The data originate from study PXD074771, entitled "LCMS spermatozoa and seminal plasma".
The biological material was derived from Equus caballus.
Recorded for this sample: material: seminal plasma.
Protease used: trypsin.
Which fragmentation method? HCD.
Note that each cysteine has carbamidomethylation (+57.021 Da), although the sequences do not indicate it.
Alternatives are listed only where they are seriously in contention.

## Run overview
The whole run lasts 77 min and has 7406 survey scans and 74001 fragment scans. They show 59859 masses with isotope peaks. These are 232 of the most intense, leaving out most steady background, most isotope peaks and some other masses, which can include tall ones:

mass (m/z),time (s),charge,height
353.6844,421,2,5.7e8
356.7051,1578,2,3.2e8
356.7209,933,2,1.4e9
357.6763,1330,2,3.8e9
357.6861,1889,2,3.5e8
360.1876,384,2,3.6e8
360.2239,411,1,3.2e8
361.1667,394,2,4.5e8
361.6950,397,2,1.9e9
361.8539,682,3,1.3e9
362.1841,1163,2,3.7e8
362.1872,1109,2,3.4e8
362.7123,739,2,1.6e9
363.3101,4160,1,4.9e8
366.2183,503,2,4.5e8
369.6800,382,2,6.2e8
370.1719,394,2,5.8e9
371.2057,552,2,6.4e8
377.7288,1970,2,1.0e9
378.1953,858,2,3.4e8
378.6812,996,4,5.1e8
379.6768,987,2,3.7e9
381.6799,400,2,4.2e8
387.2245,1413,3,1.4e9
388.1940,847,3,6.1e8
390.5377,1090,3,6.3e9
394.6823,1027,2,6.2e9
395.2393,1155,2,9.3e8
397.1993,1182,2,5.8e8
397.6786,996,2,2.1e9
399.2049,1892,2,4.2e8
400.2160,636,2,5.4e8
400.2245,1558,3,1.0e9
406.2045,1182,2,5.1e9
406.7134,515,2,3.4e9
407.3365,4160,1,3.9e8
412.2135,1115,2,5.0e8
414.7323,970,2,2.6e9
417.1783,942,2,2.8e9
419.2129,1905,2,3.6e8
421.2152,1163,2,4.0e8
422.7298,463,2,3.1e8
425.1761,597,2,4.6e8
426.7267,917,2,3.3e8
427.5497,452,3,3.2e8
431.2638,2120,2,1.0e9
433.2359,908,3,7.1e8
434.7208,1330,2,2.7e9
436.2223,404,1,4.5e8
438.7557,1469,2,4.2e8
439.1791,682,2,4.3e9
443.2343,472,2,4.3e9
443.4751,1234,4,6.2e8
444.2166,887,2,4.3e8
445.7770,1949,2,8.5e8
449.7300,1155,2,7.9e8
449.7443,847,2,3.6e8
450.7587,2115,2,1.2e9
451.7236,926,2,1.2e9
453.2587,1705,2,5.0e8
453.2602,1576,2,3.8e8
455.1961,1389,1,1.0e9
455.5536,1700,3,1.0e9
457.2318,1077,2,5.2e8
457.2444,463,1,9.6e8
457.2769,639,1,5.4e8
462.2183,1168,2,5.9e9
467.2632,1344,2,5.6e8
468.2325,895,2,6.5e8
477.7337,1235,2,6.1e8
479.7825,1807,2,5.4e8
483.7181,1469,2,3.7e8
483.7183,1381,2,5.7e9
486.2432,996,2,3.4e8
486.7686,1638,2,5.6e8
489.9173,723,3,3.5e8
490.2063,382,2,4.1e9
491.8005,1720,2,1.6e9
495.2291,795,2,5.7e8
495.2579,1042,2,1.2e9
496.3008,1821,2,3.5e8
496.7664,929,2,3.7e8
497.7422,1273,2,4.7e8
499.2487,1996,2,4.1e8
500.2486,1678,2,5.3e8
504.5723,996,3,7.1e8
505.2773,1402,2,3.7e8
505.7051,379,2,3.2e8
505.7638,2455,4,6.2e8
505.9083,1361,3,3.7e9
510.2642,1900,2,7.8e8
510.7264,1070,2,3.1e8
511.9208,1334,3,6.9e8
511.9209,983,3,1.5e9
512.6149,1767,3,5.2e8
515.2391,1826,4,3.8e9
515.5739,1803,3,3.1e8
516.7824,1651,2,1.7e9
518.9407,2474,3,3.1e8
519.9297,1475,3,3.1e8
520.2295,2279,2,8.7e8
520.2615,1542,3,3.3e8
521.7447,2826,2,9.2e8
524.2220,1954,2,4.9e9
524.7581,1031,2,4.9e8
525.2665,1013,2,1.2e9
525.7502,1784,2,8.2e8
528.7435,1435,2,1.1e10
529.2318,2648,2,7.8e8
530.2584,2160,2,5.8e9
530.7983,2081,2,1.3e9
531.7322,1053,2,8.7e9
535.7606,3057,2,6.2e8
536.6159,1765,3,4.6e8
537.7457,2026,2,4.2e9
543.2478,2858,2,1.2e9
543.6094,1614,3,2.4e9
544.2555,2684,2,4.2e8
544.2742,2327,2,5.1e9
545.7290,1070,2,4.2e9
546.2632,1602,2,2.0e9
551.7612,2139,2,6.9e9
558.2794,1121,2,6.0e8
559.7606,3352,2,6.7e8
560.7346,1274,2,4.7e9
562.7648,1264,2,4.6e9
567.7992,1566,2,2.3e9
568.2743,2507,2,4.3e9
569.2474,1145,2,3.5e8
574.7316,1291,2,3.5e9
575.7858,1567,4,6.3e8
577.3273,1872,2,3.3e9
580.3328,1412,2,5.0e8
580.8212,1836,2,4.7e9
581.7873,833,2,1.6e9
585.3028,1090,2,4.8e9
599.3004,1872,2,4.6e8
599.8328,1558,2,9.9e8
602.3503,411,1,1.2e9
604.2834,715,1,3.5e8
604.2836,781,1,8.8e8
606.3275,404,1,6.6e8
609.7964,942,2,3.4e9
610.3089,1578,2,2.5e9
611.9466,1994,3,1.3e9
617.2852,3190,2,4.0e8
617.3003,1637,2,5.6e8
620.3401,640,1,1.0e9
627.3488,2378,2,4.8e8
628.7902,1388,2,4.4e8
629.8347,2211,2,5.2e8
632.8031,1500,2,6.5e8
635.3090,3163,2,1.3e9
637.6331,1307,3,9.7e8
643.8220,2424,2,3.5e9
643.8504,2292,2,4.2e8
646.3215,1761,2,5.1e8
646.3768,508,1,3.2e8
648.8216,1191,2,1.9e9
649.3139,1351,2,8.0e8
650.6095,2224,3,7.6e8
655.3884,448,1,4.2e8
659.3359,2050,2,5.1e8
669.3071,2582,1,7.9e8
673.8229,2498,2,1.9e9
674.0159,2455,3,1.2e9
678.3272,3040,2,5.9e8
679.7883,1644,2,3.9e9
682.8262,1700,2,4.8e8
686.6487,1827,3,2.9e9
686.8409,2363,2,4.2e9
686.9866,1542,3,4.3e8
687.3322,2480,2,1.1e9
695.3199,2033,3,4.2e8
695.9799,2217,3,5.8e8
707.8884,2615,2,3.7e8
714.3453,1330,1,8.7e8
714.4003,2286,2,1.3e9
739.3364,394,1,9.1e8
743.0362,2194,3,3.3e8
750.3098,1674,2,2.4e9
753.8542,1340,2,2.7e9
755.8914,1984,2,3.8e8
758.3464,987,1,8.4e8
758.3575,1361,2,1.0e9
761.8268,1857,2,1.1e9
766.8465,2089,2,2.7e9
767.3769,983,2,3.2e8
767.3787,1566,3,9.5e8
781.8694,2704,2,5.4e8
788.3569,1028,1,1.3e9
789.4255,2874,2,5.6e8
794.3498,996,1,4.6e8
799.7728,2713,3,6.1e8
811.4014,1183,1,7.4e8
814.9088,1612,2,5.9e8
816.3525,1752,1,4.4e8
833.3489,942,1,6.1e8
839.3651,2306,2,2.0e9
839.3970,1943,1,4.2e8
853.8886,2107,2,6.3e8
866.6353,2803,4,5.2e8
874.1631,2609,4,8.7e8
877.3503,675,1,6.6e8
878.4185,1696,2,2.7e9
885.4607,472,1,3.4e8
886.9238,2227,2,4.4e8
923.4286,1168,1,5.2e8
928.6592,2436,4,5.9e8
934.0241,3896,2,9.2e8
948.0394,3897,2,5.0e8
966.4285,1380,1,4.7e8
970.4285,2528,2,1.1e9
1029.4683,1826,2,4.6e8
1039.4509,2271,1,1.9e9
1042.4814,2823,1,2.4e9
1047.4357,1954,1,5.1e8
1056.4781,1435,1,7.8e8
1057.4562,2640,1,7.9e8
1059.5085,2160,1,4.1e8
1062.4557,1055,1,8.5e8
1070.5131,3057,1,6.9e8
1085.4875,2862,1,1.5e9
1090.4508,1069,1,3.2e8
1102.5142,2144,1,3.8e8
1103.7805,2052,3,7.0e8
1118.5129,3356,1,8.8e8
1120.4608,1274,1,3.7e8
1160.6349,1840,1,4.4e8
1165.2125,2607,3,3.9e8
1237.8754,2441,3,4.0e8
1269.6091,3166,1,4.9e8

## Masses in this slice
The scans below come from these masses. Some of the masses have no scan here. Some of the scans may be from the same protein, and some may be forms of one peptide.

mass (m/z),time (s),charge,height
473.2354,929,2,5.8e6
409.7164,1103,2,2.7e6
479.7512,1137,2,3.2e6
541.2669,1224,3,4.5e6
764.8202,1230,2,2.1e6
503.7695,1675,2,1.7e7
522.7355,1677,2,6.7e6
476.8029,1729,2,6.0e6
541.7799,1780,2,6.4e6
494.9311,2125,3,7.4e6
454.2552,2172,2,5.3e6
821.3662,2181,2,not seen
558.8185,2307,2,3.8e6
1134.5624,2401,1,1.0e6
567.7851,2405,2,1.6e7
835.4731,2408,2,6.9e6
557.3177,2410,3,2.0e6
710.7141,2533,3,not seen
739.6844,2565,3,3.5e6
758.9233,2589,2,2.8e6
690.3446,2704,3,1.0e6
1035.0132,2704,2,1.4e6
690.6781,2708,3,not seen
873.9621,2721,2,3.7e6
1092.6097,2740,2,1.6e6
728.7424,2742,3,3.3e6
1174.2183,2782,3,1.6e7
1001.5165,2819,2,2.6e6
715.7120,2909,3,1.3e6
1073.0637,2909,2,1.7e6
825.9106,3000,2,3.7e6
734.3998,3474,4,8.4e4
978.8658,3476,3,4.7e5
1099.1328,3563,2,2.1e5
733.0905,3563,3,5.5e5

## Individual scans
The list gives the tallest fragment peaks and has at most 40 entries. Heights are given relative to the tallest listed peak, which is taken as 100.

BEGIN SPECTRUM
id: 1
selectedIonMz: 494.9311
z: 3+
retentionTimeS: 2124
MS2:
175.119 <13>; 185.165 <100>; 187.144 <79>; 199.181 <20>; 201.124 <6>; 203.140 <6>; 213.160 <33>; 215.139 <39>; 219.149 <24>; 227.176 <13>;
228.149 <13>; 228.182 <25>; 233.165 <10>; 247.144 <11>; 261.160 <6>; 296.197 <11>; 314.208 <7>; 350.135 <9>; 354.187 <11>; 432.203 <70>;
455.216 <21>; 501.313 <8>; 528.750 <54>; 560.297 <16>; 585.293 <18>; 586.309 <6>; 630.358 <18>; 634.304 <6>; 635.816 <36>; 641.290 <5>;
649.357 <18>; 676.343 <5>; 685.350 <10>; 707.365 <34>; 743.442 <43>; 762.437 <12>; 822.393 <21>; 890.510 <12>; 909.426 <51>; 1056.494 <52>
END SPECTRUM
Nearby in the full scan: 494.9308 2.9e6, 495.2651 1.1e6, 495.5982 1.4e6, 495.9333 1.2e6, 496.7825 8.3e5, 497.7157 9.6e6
Sequence: IVTLFSDFKPCR (near certain, 99%)
From: CD109 antigen (CD109, A0A3Q2H3X2)
Fragment annotation:
175.12	y1
185.17	a2
187.14	int. TL-28
201.12	int. VT
213.16	b2
215.14	int. TL
233.17	int. LF-28
261.16	int. LF
296.20	b3-18
314.21	b3
350.14	int. FSD
354.19	y5^2
432.20	y3
455.22	y7^2
528.75	y8^2
560.30	y4
585.29	y9^2
635.82	y10^2
676.34	y11-18^2
685.35	y11^2
707.37	y5
822.39	y6
909.43	y7
1056.49	y8
Another precursor seems to contribute: VFLENVIR/2 at m/z 495.29, with b2 247.14, y4 501.31, y5 630.36, y6 743.44, y7 890.51

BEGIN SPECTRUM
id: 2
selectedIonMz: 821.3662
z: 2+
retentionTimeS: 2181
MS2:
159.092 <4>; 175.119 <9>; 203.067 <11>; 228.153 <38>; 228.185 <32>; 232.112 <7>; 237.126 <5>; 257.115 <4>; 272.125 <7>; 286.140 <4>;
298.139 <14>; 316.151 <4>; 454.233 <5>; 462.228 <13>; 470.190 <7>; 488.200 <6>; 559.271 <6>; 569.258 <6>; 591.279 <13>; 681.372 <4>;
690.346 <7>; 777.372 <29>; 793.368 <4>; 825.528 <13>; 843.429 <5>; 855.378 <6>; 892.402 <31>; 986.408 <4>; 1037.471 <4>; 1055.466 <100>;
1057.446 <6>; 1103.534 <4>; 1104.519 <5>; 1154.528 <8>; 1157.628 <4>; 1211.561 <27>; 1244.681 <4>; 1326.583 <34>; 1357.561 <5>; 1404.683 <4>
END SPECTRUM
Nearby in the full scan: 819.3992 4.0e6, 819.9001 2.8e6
Sequence: DSIDGVYDSVESAER (near certain, 99%)
From: CD109 antigen (CD109, A0A3Q2H3X2)
Fragment annotation:
175.12	y1
203.07	b2
272.13	int. DGV
286.14	int. IDG
298.14	b3-18
316.15	b3
462.23	y4
470.19	b5-18
488.20	b5
569.26	b6-18
591.28	y5
690.35	y6
777.37	y7
892.40	y8
1037.47	y9-18
1055.47	y9
1154.53	y10
1211.56	y11
1326.58	y12

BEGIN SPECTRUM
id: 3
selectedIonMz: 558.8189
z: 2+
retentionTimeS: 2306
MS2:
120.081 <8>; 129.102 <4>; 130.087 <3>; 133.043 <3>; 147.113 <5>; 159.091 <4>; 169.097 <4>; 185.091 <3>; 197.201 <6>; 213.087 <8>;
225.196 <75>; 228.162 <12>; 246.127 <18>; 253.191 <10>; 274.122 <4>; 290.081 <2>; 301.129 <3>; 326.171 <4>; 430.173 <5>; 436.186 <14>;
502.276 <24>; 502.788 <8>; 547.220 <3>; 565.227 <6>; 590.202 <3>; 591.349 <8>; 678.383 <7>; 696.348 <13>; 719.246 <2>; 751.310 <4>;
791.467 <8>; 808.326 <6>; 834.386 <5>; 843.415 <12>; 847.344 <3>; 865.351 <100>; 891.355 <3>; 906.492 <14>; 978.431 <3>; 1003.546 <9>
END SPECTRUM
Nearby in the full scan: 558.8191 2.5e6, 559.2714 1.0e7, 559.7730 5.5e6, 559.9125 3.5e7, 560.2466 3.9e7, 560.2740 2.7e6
Sequence: IPDLSPSFLK (near certain, 99%)
From: Lipocalin 9 (LCN9, F7AXE4)
Fragment annotation:
120.08	immonium F
129.10	y1-18
130.09	y1-17
147.11	y1
326.17	b3
502.28	y9^2
591.35	y5
678.38	y6
791.47	y7
906.49	y8
1003.55	y9

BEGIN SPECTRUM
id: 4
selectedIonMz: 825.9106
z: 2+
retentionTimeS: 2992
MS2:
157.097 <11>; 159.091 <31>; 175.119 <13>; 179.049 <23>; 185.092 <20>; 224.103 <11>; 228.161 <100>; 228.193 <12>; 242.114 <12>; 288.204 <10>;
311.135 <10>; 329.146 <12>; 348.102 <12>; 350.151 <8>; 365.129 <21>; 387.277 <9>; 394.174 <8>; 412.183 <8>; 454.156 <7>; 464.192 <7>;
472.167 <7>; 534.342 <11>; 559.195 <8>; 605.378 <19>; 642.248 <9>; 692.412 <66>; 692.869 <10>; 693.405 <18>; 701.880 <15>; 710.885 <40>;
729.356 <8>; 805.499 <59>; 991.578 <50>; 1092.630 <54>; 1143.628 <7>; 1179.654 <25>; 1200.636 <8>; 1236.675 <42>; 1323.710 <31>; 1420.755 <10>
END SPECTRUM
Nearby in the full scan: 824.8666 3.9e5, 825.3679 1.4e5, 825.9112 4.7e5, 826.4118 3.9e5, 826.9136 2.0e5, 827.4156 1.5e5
Sequence: DDPSGSTWLSAFVLR (near certain, 99%)
From: CD109 antigen (CD109, A0A3Q2H3X2)
Fragment annotation:
157.10	int. PS-28
159.09	immonium W
175.12	y1
185.09	int. PS
224.10	int. PSG-18
242.11	int. PSG
288.20	y2
329.15	int. PSGS
387.28	y3
454.16	b5-18
472.17	b5
534.34	y4
559.20	b6
605.38	y5
692.41	y6
701.88	y13-18^2
710.89	y13^2
805.50	y7
991.58	y8
1092.63	y9
1179.65	y10
1236.68	y11
1323.71	y12
1420.76	y13

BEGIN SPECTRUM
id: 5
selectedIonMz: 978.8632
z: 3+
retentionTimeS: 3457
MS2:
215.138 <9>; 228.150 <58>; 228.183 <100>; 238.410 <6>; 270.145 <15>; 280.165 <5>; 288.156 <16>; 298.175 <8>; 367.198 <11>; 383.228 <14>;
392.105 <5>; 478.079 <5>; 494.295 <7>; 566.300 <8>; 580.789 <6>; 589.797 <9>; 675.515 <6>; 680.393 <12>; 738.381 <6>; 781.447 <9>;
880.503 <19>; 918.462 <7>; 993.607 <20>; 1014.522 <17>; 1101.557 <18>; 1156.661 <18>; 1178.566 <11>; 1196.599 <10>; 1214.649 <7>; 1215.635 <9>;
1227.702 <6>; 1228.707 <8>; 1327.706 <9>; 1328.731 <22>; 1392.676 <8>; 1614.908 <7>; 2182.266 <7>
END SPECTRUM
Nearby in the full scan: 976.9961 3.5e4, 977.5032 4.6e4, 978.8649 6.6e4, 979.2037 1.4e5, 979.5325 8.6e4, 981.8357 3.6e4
Sequence: VIHSELQGGSTSPVTLTAYIVTSLLGYK (very likely, 90%)
From: CD109 antigen (CD109, A0A3Q2H3X2)
Fragment annotation:
270.15	int. VTS-18
280.17	int. PVT-18
288.16	int. VTS
298.18	int. PVT
367.20	y3
566.30	b5
589.80	b12-18^2
680.39	y6
738.38	b15-18^2
781.45	y7
880.50	y8
993.61	y9
1156.66	y10
1178.57	b12-18
1196.60	b12
1227.70	y11
1228.71	y11 M+1
1328.73	y12

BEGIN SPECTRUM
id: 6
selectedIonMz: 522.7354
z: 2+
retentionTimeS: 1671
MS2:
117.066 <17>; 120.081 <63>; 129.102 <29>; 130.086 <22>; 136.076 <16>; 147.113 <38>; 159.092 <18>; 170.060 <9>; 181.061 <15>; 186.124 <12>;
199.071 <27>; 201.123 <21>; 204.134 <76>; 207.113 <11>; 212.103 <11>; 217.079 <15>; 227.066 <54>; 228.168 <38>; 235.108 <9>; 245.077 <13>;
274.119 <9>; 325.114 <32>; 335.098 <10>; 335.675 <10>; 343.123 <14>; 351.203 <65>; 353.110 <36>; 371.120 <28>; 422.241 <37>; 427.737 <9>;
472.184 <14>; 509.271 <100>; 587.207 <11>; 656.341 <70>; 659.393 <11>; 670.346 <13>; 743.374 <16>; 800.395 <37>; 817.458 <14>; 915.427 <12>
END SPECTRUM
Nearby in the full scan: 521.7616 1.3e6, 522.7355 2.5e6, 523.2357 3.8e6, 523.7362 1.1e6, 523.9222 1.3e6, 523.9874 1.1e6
Sequence: EDGSFSAFGK (near certain, 99%)
From: CD109 antigen (CD109, A0A3Q2H3X2)
Fragment annotation:
120.08	immonium F
129.10	y1-18
130.09	y1-17
147.11	y1
186.12	y2-18
204.13	y2
207.11	int. SF-28
217.08	a2
227.07	b2-18
235.11	int. SF
245.08	b2
351.20	y3
371.12	b4-18
422.24	y4
509.27	y5
656.34	y6
743.37	y7
800.40	y8
915.43	y9

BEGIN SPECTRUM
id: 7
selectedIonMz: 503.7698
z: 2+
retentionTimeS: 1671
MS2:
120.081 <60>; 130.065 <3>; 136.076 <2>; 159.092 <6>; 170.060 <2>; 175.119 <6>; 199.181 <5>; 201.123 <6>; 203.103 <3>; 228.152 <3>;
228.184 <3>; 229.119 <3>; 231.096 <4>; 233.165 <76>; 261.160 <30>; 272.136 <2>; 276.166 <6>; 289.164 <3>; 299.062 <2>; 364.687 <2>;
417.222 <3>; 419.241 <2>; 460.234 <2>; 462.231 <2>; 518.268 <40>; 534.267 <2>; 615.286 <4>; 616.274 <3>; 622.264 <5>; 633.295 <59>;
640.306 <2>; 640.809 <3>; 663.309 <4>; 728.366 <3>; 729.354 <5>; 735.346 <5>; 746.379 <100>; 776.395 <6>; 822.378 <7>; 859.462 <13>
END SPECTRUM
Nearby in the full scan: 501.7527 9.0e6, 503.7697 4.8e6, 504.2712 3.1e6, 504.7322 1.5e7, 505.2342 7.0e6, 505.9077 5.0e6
Sequence: FLIDTQNR (near certain, 99%)
From: CD109 antigen (CD109, A0A3Q2H3X2)
Fragment annotation:
120.08	immonium F
175.12	y1
201.12	int. ID-28
229.12	int. ID
233.17	a2
261.16	b2
272.14	y2-17
289.16	y2
364.69	y6-18^2
417.22	y3
518.27	y4
615.29	y5-18
616.27	y5-17
633.30	y5
728.37	y6-18
729.35	y6-17
746.38	y6
859.46	y7
Another precursor seems to contribute: TEIEDFPR/2 at m/z 503.75, with b2 231.10, y3 419.24, y4 534.27, y5 663.31, y6 776.40

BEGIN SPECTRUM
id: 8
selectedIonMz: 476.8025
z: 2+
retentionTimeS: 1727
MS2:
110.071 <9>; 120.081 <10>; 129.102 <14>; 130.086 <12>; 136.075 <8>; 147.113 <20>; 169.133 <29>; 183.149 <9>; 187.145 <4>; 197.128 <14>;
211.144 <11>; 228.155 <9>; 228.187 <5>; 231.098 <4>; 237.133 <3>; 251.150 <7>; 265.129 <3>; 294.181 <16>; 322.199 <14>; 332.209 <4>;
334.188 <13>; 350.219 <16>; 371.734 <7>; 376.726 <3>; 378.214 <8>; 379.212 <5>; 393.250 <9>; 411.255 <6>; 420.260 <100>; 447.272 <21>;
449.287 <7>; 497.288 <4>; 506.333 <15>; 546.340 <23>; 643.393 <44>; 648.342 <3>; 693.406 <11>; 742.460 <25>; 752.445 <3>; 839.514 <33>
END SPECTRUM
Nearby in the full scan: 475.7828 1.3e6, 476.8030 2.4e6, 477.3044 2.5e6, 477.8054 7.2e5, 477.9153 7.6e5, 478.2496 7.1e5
Sequence: IPVHLVFK (near certain, 99%)
From: CD109 antigen (CD109, A0A3Q2H3X2)
Fragment annotation:
110.07	immonium H
120.08	immonium F
129.10	y1-18
130.09	y1-17
147.11	y1
169.13	int. PV-28
183.15	a2
197.13	int. PV
211.14	b2
237.13	int. VH
251.15	int. HL
294.18	y2
322.20	y5^2
334.19	int. PVH
350.22	int. VHL
371.73	y6^2
393.25	y3
420.26	y7^2
447.27	b4
449.29	int. VHLV
497.29	int. HLVF
506.33	y4
546.34	int. PVHLV
643.39	y5
693.41	int. PVHLVF
742.46	y6
839.51	y7

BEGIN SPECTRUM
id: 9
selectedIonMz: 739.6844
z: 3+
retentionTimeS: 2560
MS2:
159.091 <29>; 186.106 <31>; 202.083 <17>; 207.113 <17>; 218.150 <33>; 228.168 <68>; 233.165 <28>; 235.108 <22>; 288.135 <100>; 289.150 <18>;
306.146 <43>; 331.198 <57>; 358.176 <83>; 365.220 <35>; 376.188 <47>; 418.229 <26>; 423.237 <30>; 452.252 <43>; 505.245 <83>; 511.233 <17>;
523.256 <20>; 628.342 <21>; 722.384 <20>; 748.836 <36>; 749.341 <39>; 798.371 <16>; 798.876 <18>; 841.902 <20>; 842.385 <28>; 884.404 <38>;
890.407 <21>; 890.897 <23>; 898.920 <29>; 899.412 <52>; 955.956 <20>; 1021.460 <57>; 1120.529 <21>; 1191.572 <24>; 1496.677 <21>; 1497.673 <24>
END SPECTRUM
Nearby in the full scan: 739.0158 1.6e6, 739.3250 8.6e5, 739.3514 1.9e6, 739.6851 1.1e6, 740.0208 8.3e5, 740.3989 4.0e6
Sequence: ASFLNSVSSMAVHGMFMSPSK at M+2 (very likely, 95%)
From: CD109 antigen (CD109, A0A3Q2H3X2)
Fragment annotation:
202.08	int. NS
207.11	int. SF-28
235.11	int. SF
288.14	b3-18
306.15	b3
331.20	y3
418.23	y4
511.23	y9^2
748.84	y14^2
749.34	y14^2 M+1
798.37	y15^2
798.88	y15^2 M+1
841.90	y16^2
884.40	y8
890.41	b17-18^2
890.90	b17-17^2
898.92	y17^2
899.41	b17^2
1021.46	y9
1120.53	y10
1191.57	y11
1496.68	y14
1497.67	y14 M+1

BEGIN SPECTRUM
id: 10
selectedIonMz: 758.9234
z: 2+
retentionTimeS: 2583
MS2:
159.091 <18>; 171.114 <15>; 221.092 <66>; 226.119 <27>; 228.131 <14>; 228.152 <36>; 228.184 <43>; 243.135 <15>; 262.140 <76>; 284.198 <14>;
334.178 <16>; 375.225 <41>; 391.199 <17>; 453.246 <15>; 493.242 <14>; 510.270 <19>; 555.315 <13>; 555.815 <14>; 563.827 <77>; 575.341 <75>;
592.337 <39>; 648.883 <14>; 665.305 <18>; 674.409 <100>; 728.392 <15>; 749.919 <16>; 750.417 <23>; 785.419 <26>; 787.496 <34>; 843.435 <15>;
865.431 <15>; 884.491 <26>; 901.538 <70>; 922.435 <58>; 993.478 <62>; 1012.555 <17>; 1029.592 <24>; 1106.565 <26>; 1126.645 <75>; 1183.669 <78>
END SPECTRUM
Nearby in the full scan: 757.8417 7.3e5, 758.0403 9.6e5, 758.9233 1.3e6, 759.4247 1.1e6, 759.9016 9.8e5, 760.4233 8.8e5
Sequence: YGLGPQNIVSLIDK (near certain, 99%)
From: Lipocalin 9 (LCN9, F7AXE4)
Fragment annotation:
171.11	int. GL
221.09	b2
226.12	int. PQ
262.14	y2
334.18	b3
375.23	y3
391.20	b4
453.25	int. PQNI
555.32	y10-17^2
555.82	y10-17^2 M+1
563.83	y10^2
575.34	y5
592.34	y11^2
648.88	y12^2
674.41	y6
749.92	parent-18^2
750.42	parent-17^2
787.50	y7
843.44	b8
901.54	y8
1029.59	y9
1126.65	y10
1183.67	y11

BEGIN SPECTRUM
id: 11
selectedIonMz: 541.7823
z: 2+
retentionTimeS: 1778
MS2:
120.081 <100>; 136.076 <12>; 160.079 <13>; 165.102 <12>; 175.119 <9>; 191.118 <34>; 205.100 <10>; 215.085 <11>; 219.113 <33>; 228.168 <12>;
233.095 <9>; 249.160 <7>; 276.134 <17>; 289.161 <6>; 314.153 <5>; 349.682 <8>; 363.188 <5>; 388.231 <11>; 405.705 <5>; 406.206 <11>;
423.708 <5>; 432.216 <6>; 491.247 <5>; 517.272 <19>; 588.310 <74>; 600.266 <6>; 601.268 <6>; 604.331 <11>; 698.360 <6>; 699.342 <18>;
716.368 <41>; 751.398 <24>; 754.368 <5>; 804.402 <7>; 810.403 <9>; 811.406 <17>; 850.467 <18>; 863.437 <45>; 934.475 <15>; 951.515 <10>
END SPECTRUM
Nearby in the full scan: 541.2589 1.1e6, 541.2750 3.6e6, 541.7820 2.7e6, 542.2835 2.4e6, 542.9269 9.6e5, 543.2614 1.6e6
Sequence: MTVFIQTDK (near certain, 99%)
From: CD109 antigen (CD109, A0A3Q2H3X2)
Fragment annotation:
120.08	immonium F
205.10	a2
215.09	b2-18
233.10	b2
314.15	b3-18
363.19	y3
491.25	y4
604.33	y5
751.40	y6
804.40	b7-17
850.47	y7
951.52	y8

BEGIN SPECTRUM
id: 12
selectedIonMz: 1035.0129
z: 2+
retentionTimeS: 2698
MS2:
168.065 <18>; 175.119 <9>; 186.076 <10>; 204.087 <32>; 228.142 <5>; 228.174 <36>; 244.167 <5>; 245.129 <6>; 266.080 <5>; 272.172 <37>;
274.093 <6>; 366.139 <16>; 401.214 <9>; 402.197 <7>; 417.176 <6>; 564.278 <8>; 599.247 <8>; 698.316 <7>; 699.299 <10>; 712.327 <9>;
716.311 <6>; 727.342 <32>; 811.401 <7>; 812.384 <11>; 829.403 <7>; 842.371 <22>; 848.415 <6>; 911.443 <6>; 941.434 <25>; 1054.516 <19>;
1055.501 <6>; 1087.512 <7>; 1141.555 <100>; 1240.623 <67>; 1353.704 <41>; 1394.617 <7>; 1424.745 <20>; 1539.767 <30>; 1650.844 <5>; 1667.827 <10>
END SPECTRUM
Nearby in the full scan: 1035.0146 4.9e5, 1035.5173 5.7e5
Sequence: VSNTQDALVSIVDYYEPR (near certain, 99%)
From: CD109 antigen (CD109, A0A3Q2H3X2)
Fragment annotation:
175.12	y1
272.17	y2
401.21	y3
402.20	b4
564.28	y4
698.32	b7-18
699.30	b7-17
716.31	b7
727.34	y5
811.40	b8-18
812.38	b8-17
829.40	b8
842.37	y6
911.44	b9-17
941.43	y7
1054.52	y8
1141.56	y9
1240.62	y10
1353.70	y11
1424.75	y12
1539.77	y13
1667.83	y14

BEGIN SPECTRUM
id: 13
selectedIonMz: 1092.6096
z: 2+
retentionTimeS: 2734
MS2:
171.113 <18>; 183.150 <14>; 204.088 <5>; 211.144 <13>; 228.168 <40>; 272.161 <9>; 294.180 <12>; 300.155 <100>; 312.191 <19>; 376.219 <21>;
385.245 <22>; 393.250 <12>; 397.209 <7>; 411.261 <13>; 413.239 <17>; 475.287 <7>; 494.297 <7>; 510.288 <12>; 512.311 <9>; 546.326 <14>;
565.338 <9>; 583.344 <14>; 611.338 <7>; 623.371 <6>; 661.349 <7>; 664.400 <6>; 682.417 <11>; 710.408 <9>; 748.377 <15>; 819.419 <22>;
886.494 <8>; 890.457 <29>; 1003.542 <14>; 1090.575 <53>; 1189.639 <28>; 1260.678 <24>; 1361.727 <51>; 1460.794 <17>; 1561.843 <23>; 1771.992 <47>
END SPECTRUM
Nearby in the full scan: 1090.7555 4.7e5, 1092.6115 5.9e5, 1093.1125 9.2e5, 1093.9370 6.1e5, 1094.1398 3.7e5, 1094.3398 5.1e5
Sequence: LGEIPITVTAVSLAASDAVTQK (near certain, 99%)
From: CD109 antigen (CD109, A0A3Q2H3X2)
Fragment annotation:
171.11	b2
183.15	int. IP-28
211.14	int. IP
272.16	a3
294.18	int. PIT-18
300.16	b3
312.19	int. PIT
376.22	y3
385.25	a4
397.21	int. GEIP
411.26	int. PITV
413.24	b4
475.29	y4
510.29	b5
512.31	int. PITVT
546.33	y5
583.34	int. PITVTA
623.37	b6
661.35	y6
748.38	y7
819.42	y8
886.49	y18^2
890.46	y9
1003.54	y10
1090.58	y11
1189.64	y12
1260.68	y13
1361.73	y14
1460.79	y15
1561.84	y16
1771.99	y18

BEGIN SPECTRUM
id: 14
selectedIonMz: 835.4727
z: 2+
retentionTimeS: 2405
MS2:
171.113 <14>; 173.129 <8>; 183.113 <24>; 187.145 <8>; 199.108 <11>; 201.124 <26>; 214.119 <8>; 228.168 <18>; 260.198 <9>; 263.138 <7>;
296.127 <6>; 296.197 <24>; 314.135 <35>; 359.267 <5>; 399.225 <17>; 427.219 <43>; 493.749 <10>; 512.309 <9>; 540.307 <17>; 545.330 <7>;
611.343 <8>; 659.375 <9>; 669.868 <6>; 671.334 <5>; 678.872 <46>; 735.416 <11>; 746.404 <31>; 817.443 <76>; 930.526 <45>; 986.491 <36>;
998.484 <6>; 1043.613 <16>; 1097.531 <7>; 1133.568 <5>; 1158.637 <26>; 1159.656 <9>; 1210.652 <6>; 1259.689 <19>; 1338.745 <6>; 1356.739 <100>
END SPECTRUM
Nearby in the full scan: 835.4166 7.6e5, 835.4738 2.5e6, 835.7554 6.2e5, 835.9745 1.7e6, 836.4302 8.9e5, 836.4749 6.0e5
Sequence: VTIPTDLIASNGEVLK (near certain, 99%)
From: Dystroglycan 1 (DAG1, A0A9L0RPA3)
Fragment annotation:
171.11	int. PT-28
173.13	a2
183.11	b2-18
199.11	int. PT
201.12	b2
260.20	y2
296.13	int. PTD-18
296.20	b3-18
314.14	int. PTD
359.27	y3
399.23	int. GEVL
427.22	int. IPTD
512.31	b5
540.31	int. PTDLI
545.33	y5
611.34	int. PTDLIA
659.38	y6
669.87	y13-18^2
678.87	y13^2
735.42	y14^2
746.40	y7
817.44	y8
930.53	y9
1043.61	y10
1158.64	y11
1259.69	y12
1356.74	y13

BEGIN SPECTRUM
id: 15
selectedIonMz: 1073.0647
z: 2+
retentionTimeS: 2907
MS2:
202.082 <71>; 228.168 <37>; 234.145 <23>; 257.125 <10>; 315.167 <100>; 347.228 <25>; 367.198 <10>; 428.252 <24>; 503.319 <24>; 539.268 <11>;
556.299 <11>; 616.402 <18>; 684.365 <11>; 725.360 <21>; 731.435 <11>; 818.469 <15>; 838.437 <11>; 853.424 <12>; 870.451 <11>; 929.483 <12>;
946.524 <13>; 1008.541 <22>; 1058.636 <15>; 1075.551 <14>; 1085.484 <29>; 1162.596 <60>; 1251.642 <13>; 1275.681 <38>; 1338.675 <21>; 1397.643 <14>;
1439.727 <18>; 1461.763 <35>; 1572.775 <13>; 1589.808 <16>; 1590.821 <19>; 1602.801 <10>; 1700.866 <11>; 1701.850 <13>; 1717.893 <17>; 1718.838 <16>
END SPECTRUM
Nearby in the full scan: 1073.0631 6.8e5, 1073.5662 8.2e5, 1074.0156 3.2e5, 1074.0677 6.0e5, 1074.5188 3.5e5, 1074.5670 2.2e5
Sequence: SNLIQQWLSEQSDLGVISK (near certain, 99%)
From: CD109 antigen (CD109, A0A3Q2H3X2)
Fragment annotation:
202.08	b2
234.15	y2
257.13	int. QQ
315.17	b3
347.23	y3
428.25	b4
503.32	y5
616.40	y6
684.37	b6
731.44	y7
818.47	y8
853.42	b7-17
870.45	b7
929.48	y9-17
946.52	y9
1075.55	y10
1162.60	y11
1275.68	y12
1461.76	y13
1572.78	y14-17
1589.81	y14
1590.82	y14 M+1
1700.87	y15-17
1717.89	y15

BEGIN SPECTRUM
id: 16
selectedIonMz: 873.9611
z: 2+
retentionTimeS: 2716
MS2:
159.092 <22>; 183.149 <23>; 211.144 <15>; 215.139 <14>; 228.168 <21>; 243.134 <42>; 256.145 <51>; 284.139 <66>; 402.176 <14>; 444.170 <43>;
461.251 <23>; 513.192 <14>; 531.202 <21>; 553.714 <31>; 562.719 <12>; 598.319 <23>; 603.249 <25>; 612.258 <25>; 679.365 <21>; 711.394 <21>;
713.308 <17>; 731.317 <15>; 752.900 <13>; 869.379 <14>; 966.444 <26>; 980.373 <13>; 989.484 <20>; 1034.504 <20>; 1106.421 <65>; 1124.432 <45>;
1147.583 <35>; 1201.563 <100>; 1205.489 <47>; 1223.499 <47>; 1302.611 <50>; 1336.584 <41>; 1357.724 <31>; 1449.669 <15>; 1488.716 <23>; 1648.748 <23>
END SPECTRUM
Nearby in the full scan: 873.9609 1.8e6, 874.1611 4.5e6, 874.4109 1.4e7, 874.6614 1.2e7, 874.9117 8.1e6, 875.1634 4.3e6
Sequence: IEFPILDDSSELQLK (very likely, 90%)
From: CD109 antigen (CD109, A0A3Q2H3X2)
Fragment annotation:
215.14	a2
243.13	b2
679.37	y12^2
752.90	y13^2
1034.50	y9
1147.58	y10
1357.72	y12
Another precursor seems to contribute: TYHTCTTDGSVLLIPWCSVTPDYDLHGAWK/4 at m/z 874.16, with b3 402.18, y4 461.25, y6 711.39, b8 980.37, y8 989.48, b10 1124.43, y10 1201.56, b11 1223.50, y11 1302.61, b12 1336.58, b13 1449.67, y13 1488.72, y14 1648.75

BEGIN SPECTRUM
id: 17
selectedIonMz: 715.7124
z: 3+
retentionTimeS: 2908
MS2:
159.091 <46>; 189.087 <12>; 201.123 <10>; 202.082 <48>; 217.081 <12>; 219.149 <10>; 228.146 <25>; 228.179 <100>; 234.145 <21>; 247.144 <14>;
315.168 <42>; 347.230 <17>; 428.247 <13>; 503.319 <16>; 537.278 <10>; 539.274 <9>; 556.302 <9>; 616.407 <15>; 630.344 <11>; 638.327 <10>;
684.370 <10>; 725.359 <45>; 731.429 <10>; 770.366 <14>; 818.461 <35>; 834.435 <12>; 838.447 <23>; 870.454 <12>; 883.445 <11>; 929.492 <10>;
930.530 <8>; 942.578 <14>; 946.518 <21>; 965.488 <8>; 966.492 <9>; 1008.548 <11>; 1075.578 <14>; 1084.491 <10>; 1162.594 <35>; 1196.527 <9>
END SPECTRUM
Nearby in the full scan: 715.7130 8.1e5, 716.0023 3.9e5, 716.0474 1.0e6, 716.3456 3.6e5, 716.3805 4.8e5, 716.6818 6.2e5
The same neutral mass as scan 15, at another charge and at about the same time. The peaks in common include scan 15's y2, y3, y5, y6, y7, y8, y9 and y11.
Sequence: SNLIQQWLSEQSDLGVISK (near certain, 99%)
From: CD109 antigen (CD109, A0A3Q2H3X2)
Fragment annotation:
159.09	immonium W
189.09	int. SE-28
201.12	int. LS
202.08	b2
217.08	int. SE
234.15	y2
315.17	b3
347.23	y3
428.25	b4
503.32	y5
539.27	b5-17
556.30	b5
616.41	y6
684.37	b6
731.43	y7
818.46	y8
870.45	b7
929.49	y9-17
946.52	y9
966.49	b8-17
1075.58	y10
1162.59	y11
Another precursor seems to contribute: HEFGWILPTVMGFPLSEGK/3 at m/z 715.70, with y6 630.34, b6 770.37, y8 834.44, b7 883.45

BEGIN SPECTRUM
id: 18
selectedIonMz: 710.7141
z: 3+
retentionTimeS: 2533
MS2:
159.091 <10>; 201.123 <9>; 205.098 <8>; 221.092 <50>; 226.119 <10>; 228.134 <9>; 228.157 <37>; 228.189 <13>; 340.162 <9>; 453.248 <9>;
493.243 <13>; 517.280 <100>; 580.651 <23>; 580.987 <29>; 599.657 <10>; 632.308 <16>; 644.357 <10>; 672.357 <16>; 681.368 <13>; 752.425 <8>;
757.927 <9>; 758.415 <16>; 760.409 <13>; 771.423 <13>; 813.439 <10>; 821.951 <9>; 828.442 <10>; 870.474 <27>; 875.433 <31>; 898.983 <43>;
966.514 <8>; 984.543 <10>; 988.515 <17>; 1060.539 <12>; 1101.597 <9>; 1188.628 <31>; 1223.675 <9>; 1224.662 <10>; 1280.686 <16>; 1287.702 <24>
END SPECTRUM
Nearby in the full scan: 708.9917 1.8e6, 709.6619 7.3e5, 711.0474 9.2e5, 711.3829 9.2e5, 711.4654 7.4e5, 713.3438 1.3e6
Compared with scan 10, this peptide measures about 613.29 Da heavier. Shared peaks include scan 10's b2. Shifted by that mass, divided by the ion's charge: scan 10's y2 to 875.43 (y7 here), y3 to 988.52 (y8 here), y5 to 1188.63 (y10 here), y6 to 1287.70 (y11 here), y10^2 to 870.47 (y15^2 here).
Sequence: YGLGPQNIVSLIDKDPCLK (near certain, 99%)
From: Lipocalin 9 (LCN9, F7AXE4)
Fragment annotation:
201.12	int. SL
221.09	b2
226.12	int. PQ
228.13	int. NI
340.16	int. PQN
453.25	int. PQNI
517.28	y4
599.66	y16^3
632.31	y5
644.36	y11^2
757.93	y13^2
760.41	y6
813.44	y14-17^2
821.95	y14^2
870.47	y15^2
875.43	y7
898.98	y16^2
988.52	y8
1101.60	y9
1188.63	y10
1287.70	y11

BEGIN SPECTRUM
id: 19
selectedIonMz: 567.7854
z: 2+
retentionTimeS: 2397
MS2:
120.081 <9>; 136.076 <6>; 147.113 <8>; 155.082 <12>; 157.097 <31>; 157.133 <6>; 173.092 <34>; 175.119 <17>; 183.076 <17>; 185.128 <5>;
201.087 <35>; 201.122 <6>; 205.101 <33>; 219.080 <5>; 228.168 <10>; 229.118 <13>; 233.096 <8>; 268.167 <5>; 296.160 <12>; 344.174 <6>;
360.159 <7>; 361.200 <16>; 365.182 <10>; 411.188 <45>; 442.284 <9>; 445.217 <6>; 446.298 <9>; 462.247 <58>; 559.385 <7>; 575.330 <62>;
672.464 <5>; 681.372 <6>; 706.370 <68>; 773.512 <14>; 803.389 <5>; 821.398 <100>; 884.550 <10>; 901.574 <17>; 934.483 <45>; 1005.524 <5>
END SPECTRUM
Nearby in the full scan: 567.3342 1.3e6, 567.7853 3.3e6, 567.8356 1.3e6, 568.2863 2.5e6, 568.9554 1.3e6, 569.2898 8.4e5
Sequence: EALDMLTWR (near certain, 99%)
From: CD109 antigen (CD109, A0A3Q2H3X2)
Fragment annotation:
157.13	int. AL-28
173.09	a2
175.12	y1
183.08	b2-18
185.13	int. AL
201.09	b2
201.12	int. LD-28
229.12	int. LD
296.16	b3-18
344.17	y2-17
360.16	int. LDM
361.20	y2
411.19	b4-18
445.22	y3-17
462.25	y3
575.33	y4
706.37	y5
803.39	y6-18
821.40	y6
934.48	y7
1005.52	y8
Another precursor seems to contribute: TMQTLLSLVK/2 at m/z 567.33, with y1 147.11, b2 233.10, y4 446.30, y5 559.39, y6 672.46, y7 773.51, y8 901.57

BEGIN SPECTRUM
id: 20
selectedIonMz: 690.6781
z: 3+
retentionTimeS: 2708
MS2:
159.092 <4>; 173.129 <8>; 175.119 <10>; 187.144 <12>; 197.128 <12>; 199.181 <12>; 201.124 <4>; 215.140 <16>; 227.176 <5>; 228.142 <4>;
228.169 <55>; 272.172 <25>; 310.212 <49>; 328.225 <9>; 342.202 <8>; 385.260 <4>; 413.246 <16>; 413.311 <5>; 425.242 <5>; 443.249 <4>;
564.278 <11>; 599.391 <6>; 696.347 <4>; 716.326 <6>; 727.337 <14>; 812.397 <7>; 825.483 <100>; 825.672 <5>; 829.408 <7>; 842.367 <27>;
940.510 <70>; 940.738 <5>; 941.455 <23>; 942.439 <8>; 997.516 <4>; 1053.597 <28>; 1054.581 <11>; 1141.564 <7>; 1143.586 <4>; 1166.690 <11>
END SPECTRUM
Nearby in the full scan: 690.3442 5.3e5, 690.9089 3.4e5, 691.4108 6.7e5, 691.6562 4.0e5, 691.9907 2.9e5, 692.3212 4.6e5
Sequence: VSNTQDALVSIVDYYEPR at M+1 (near certain, 99%)
From: CD109 antigen (CD109, A0A3Q2H3X2)
Fragment annotation:
175.12	y1
272.17	y2
564.28	y4
716.33	b7
727.34	y5
829.41	b8
842.37	y6
941.46	y7
1141.56	y9

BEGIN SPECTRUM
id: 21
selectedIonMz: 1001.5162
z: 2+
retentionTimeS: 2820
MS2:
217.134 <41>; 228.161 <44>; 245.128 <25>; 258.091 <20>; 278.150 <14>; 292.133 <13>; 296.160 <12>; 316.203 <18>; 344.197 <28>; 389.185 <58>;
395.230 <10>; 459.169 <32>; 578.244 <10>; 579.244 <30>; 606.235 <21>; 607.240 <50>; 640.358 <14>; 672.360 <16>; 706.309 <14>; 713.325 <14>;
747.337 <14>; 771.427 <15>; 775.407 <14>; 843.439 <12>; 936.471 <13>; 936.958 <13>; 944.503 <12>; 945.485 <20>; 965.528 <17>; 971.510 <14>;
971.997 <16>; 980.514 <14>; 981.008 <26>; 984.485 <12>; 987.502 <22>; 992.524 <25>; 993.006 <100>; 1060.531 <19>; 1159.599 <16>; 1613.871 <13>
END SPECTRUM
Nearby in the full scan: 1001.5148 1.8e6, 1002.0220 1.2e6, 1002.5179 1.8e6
Against scan 18, the neutral mass is about 128.10 Da lighter. Shifted by that mass: that scan's y4 to 389.19 (y3 here), y7 to 747.34 (y6 here), y10 to 1060.53 (y9 here), y11 to 1159.60 (y10 here).
Sequence: YGLGPQNIVSLIDKDPCL (likely, 80%); or another sequence or form (long shot, 20%)
From: Lipocalin 9 (LCN9, F7AXE4), if the peptide is right
Fragment annotation:
292.13	y2
389.19	y3
713.33	b7-17
747.34	y6
843.44	b8
992.52	parent-18^2
993.01	parent-17^2
1060.53	y9
1159.60	y10
1613.87	b15

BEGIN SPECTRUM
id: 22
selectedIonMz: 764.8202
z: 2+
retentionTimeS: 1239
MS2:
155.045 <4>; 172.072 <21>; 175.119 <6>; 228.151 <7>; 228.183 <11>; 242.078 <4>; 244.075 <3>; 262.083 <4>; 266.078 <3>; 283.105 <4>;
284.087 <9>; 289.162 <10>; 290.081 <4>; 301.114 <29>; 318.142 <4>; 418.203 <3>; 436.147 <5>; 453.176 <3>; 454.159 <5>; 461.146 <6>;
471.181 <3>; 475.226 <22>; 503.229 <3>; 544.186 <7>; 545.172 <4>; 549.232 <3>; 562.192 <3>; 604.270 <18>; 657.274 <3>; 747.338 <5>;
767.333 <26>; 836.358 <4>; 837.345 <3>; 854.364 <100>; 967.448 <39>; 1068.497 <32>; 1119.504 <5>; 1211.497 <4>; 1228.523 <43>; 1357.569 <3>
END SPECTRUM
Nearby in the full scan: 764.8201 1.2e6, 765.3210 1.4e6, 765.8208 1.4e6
Sequence: NGECTISYEGENR (near certain, 99%)
From: Lipocalin 9 (LCN9, F7AXE4)
Fragment annotation:
155.05	b2-17
172.07	b2
175.12	y1
244.08	int. CT-18
262.08	int. CT
283.11	b3-18
284.09	b3-17
289.16	y2
290.08	int. EC
301.11	b3
418.20	y3
461.15	b4
475.23	y4
544.19	b5-18
545.17	b5-17
562.19	b5
604.27	y5
767.33	y6
836.36	y7-18
837.35	y7-17
854.36	y7
967.45	y8
1068.50	y9
1211.50	y10-17
1228.52	y10
1357.57	y11

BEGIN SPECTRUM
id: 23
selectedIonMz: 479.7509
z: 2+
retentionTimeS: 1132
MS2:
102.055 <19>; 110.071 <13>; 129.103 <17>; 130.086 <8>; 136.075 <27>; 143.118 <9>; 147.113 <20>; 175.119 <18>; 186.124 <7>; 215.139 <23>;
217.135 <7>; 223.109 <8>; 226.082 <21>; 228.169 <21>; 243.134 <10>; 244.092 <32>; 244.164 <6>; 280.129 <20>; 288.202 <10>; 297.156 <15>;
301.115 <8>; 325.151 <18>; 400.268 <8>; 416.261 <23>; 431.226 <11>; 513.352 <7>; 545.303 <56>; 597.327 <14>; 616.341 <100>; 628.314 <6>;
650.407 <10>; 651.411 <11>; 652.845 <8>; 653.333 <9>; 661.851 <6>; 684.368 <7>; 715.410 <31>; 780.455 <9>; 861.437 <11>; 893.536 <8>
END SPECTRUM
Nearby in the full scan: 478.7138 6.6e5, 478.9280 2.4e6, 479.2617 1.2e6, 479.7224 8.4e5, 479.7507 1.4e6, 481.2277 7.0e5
Sequence: ENVAEQLR (near certain, 99%)
From: Prostaglandin reductase 2 (PTGR2, F6T1P0)
Fragment annotation:
102.06	a1
175.12	y1
226.08	b2-18
244.09	b2
288.20	y2
325.15	b3-18
416.26	y3
545.30	y4
616.34	y5
715.41	y6

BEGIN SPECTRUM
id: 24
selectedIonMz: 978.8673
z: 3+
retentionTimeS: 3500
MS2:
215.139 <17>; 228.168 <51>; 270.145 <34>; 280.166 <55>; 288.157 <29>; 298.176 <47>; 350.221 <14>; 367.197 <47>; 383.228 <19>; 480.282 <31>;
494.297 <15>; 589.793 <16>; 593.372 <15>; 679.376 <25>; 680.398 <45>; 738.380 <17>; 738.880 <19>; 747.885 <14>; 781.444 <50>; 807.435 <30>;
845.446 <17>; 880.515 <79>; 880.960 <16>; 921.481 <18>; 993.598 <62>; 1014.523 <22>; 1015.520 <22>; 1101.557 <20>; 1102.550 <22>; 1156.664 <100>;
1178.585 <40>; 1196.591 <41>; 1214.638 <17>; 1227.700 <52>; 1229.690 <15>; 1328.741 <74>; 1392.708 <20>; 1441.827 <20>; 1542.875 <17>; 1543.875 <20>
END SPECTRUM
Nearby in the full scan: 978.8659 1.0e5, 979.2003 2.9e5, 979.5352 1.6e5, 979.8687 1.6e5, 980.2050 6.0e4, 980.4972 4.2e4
The same precursor as scan 5. Recurring here: that scan's y3, y6, y7, y8, y9, y10, y11 and y12.
Sequence: VIHSELQGGSTSPVTLTAYIVTSLLGYK (near certain, 99%)
From: CD109 antigen (CD109, A0A3Q2H3X2)
Fragment annotation:
215.14	int. TL
270.15	int. VTS-18
280.17	int. PVT-18
288.16	int. VTS
298.18	int. PVT
350.22	b3
367.20	y3
480.28	y4
589.79	b12-18^2
593.37	y5
679.38	b6
680.40	y6
738.38	b15-18^2
738.88	b15-18^2 M+1
781.44	y7
807.44	b7
845.45	b17-18^2
880.52	y8
880.96	b18-18^2
921.48	b9
993.60	y9
1156.66	y10
1178.59	b12-18
1196.59	b12
1227.70	y11
1328.74	y12
1392.71	b14
1441.83	y13
1542.88	y14
1543.88	y14 M+1

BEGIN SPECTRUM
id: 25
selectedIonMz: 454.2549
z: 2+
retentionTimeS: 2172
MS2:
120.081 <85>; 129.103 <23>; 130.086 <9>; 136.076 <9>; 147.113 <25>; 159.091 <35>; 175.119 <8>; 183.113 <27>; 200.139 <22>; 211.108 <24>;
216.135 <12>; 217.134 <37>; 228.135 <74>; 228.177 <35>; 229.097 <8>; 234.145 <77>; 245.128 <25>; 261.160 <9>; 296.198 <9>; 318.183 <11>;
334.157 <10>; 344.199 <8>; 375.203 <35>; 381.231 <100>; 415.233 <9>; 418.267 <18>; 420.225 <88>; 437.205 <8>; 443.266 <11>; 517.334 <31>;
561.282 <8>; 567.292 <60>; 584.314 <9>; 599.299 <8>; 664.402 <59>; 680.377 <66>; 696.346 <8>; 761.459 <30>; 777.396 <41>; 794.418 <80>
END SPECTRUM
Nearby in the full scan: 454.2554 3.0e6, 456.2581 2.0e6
Sequence: INLFWSK (near certain, 99%)
From: CD109 antigen (CD109, A0A3Q2H3X2)
Fragment annotation:
120.08	immonium F
129.10	y1-18
130.09	y1-17
147.11	y1
159.09	immonium W
200.14	a2
211.11	b2-17
216.14	y2-18
228.14	b2
234.15	y2
261.16	int. LF
334.16	int. FW
375.20	int. NLF
420.23	y3
561.28	int. NLFW
567.29	y4
680.38	y5
777.40	y6-17
794.42	y6
Another precursor seems to contribute: FPFVALSK/2 at m/z 454.77, with b2 245.13, y4 418.27, y5 517.33, y6 664.40, y7 761.46

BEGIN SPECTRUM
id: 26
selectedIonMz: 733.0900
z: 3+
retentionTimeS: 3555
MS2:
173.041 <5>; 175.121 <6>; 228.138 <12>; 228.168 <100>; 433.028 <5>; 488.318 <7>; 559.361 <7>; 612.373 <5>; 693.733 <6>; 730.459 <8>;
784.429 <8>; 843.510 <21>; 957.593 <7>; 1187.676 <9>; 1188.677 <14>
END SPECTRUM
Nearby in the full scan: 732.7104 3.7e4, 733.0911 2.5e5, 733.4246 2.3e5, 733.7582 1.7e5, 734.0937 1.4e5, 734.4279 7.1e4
Sequence: VQVTAIGDILGSSINGLASLIR (very likely, 90%)
From: CD109 antigen (CD109, A0A3Q2H3X2)
Fragment annotation:
175.12	y1
228.14	b2
488.32	y4
559.36	y5
612.37	b6
784.43	b8
843.51	y8
1187.68	y12

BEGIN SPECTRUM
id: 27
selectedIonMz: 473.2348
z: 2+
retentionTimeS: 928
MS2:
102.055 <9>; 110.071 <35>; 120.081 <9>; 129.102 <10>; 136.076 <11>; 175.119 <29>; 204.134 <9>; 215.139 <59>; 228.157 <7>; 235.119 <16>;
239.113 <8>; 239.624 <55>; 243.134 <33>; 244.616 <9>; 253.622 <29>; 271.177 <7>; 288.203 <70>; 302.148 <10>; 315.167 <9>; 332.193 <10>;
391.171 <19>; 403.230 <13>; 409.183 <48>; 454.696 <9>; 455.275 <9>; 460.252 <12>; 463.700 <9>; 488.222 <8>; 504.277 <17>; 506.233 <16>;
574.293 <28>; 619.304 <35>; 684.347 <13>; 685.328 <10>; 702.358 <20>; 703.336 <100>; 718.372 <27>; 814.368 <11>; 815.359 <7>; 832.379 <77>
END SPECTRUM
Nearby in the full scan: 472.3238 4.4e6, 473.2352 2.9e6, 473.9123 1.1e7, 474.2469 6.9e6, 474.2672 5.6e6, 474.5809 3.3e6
Sequence: IEENGDLR (near certain, 99%)
From: Lipocalin 9 (LCN9, F7AXE4)
Fragment annotation:
102.06	immonium E
175.12	y1
215.14	a2
243.13	b2
271.18	y2-17
288.20	y2
403.23	y3
460.25	y4
574.29	y5
685.33	y6-18
703.34	y6
814.37	y7-18
815.36	y7-17
832.38	y7

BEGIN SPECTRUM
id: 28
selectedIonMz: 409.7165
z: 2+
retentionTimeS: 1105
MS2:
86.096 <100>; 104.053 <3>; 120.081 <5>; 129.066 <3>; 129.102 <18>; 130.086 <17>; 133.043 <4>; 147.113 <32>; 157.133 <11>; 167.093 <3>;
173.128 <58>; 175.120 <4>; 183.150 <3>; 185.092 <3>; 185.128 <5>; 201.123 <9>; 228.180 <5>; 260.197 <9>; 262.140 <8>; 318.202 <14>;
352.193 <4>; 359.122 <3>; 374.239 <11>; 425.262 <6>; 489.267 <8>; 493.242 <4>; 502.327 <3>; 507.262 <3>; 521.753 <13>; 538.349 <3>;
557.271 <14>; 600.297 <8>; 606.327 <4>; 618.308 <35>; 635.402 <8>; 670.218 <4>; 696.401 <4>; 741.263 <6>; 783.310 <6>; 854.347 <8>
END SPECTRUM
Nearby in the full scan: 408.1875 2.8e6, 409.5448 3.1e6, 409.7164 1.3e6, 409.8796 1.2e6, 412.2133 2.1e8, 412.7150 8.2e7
Sequence: SLEDGGLK (near certain, 99%)
From: Lipocalin 9 (LCN9, F7AXE4)
Fragment annotation:
86.10	immonium L/I
129.10	y1-18
130.09	y1-17
147.11	y1
173.13	a2
201.12	b2
260.20	y2
359.12	int. EDGG
374.24	y4
489.27	y5
600.30	y6-18
618.31	y6

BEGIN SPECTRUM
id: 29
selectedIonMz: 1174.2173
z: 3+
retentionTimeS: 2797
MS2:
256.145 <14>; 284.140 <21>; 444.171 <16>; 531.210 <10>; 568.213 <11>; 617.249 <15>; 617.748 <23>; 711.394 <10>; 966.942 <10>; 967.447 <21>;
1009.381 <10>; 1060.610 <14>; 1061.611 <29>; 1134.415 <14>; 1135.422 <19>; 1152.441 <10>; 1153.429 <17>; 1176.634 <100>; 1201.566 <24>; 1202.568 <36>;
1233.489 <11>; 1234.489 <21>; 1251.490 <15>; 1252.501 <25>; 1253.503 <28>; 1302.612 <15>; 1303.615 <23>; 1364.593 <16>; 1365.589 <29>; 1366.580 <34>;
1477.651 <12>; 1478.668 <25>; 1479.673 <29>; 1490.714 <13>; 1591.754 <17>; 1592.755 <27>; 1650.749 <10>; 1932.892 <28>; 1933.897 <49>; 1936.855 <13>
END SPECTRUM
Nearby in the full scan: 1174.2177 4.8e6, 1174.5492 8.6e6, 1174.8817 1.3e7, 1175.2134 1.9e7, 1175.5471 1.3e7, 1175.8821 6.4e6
Sequence: no peptide assigned

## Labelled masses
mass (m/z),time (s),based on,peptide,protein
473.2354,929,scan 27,IEENGDLR,LCN9
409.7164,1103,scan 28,SLEDGGLK,LCN9
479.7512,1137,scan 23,ENVAEQLR,PTGR2
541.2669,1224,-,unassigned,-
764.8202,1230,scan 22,NGECTISYEGENR,LCN9
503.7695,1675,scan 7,FLIDTQNR,CD109
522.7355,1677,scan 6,EDGSFSAFGK,CD109
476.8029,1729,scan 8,IPVHLVFK,CD109
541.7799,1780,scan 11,MTVFIQTDK,CD109
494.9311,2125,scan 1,IVTLFSDFKPCR,CD109
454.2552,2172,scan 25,INLFWSK,CD109
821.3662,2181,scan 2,DSIDGVYDSVESAER,CD109
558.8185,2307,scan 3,IPDLSPSFLK,LCN9
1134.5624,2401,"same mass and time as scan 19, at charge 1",EALDMLTWR,CD109
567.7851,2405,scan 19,EALDMLTWR,CD109
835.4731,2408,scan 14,VTIPTDLIASNGEVLK,DAG1
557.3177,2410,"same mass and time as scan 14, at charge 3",VTIPTDLIASNGEVLK,DAG1
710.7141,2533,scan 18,YGLGPQNIVSLIDKDPCLK,LCN9
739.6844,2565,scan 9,ASFLNSVSSMAVHGMFMSPSK at M+2,CD109
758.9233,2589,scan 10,YGLGPQNIVSLIDK,LCN9
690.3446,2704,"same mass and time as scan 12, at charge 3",VSNTQDALVSIVDYYEPR,CD109
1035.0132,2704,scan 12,VSNTQDALVSIVDYYEPR,CD109
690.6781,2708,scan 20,VSNTQDALVSIVDYYEPR at M+1,CD109
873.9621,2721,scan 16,IEFPILDDSSELQLK,CD109
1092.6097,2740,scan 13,LGEIPITVTAVSLAASDAVTQK,CD109
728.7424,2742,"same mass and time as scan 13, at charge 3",LGEIPITVTAVSLAASDAVTQK,CD109
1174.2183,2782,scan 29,unassigned,-
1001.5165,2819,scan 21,YGLGPQNIVSLIDKDPCL (uncertain),"LCN9, if the peptide is right"
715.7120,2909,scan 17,SNLIQQWLSEQSDLGVISK,CD109
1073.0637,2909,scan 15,SNLIQQWLSEQSDLGVISK,CD109
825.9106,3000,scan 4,DDPSGSTWLSAFVLR,CD109
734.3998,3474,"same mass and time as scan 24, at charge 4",VIHSELQGGSTSPVTLTAYIVTSLLGYK,CD109
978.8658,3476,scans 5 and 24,VIHSELQGGSTSPVTLTAYIVTSLLGYK,CD109
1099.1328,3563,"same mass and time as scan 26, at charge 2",VQVTAIGDILGSSINGLASLIR,CD109
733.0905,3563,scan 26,VQVTAIGDILGSSINGLASLIR,CD109

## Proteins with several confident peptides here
- Scans 1, 2, 4, 5, 6, 7, 8, 9, 11, 12, 13, 15, 16, 17, 19, 20, 24, 25 and 26: 16 peptides of CD109 antigen (CD109, A0A3Q2H3X2). These scans cover residues 204-212, 225-236, 248-266, 505-540, 624-631, 634-640, 724-738, 902-923, 970-991, 1045-1069, 1108-1135, 1181-1189, 1295-1302 and 1446-1463 of its 1520 residues.
- Scans 3, 10, 18, 22, 27 and 28: 6 peptides of Lipocalin 9 (LCN9, F7AXE4). These scans cover residues 50-57, 65-72, 96-108, 142-151 and 160-178 of its 178 residues. Scan 21 may belong here too.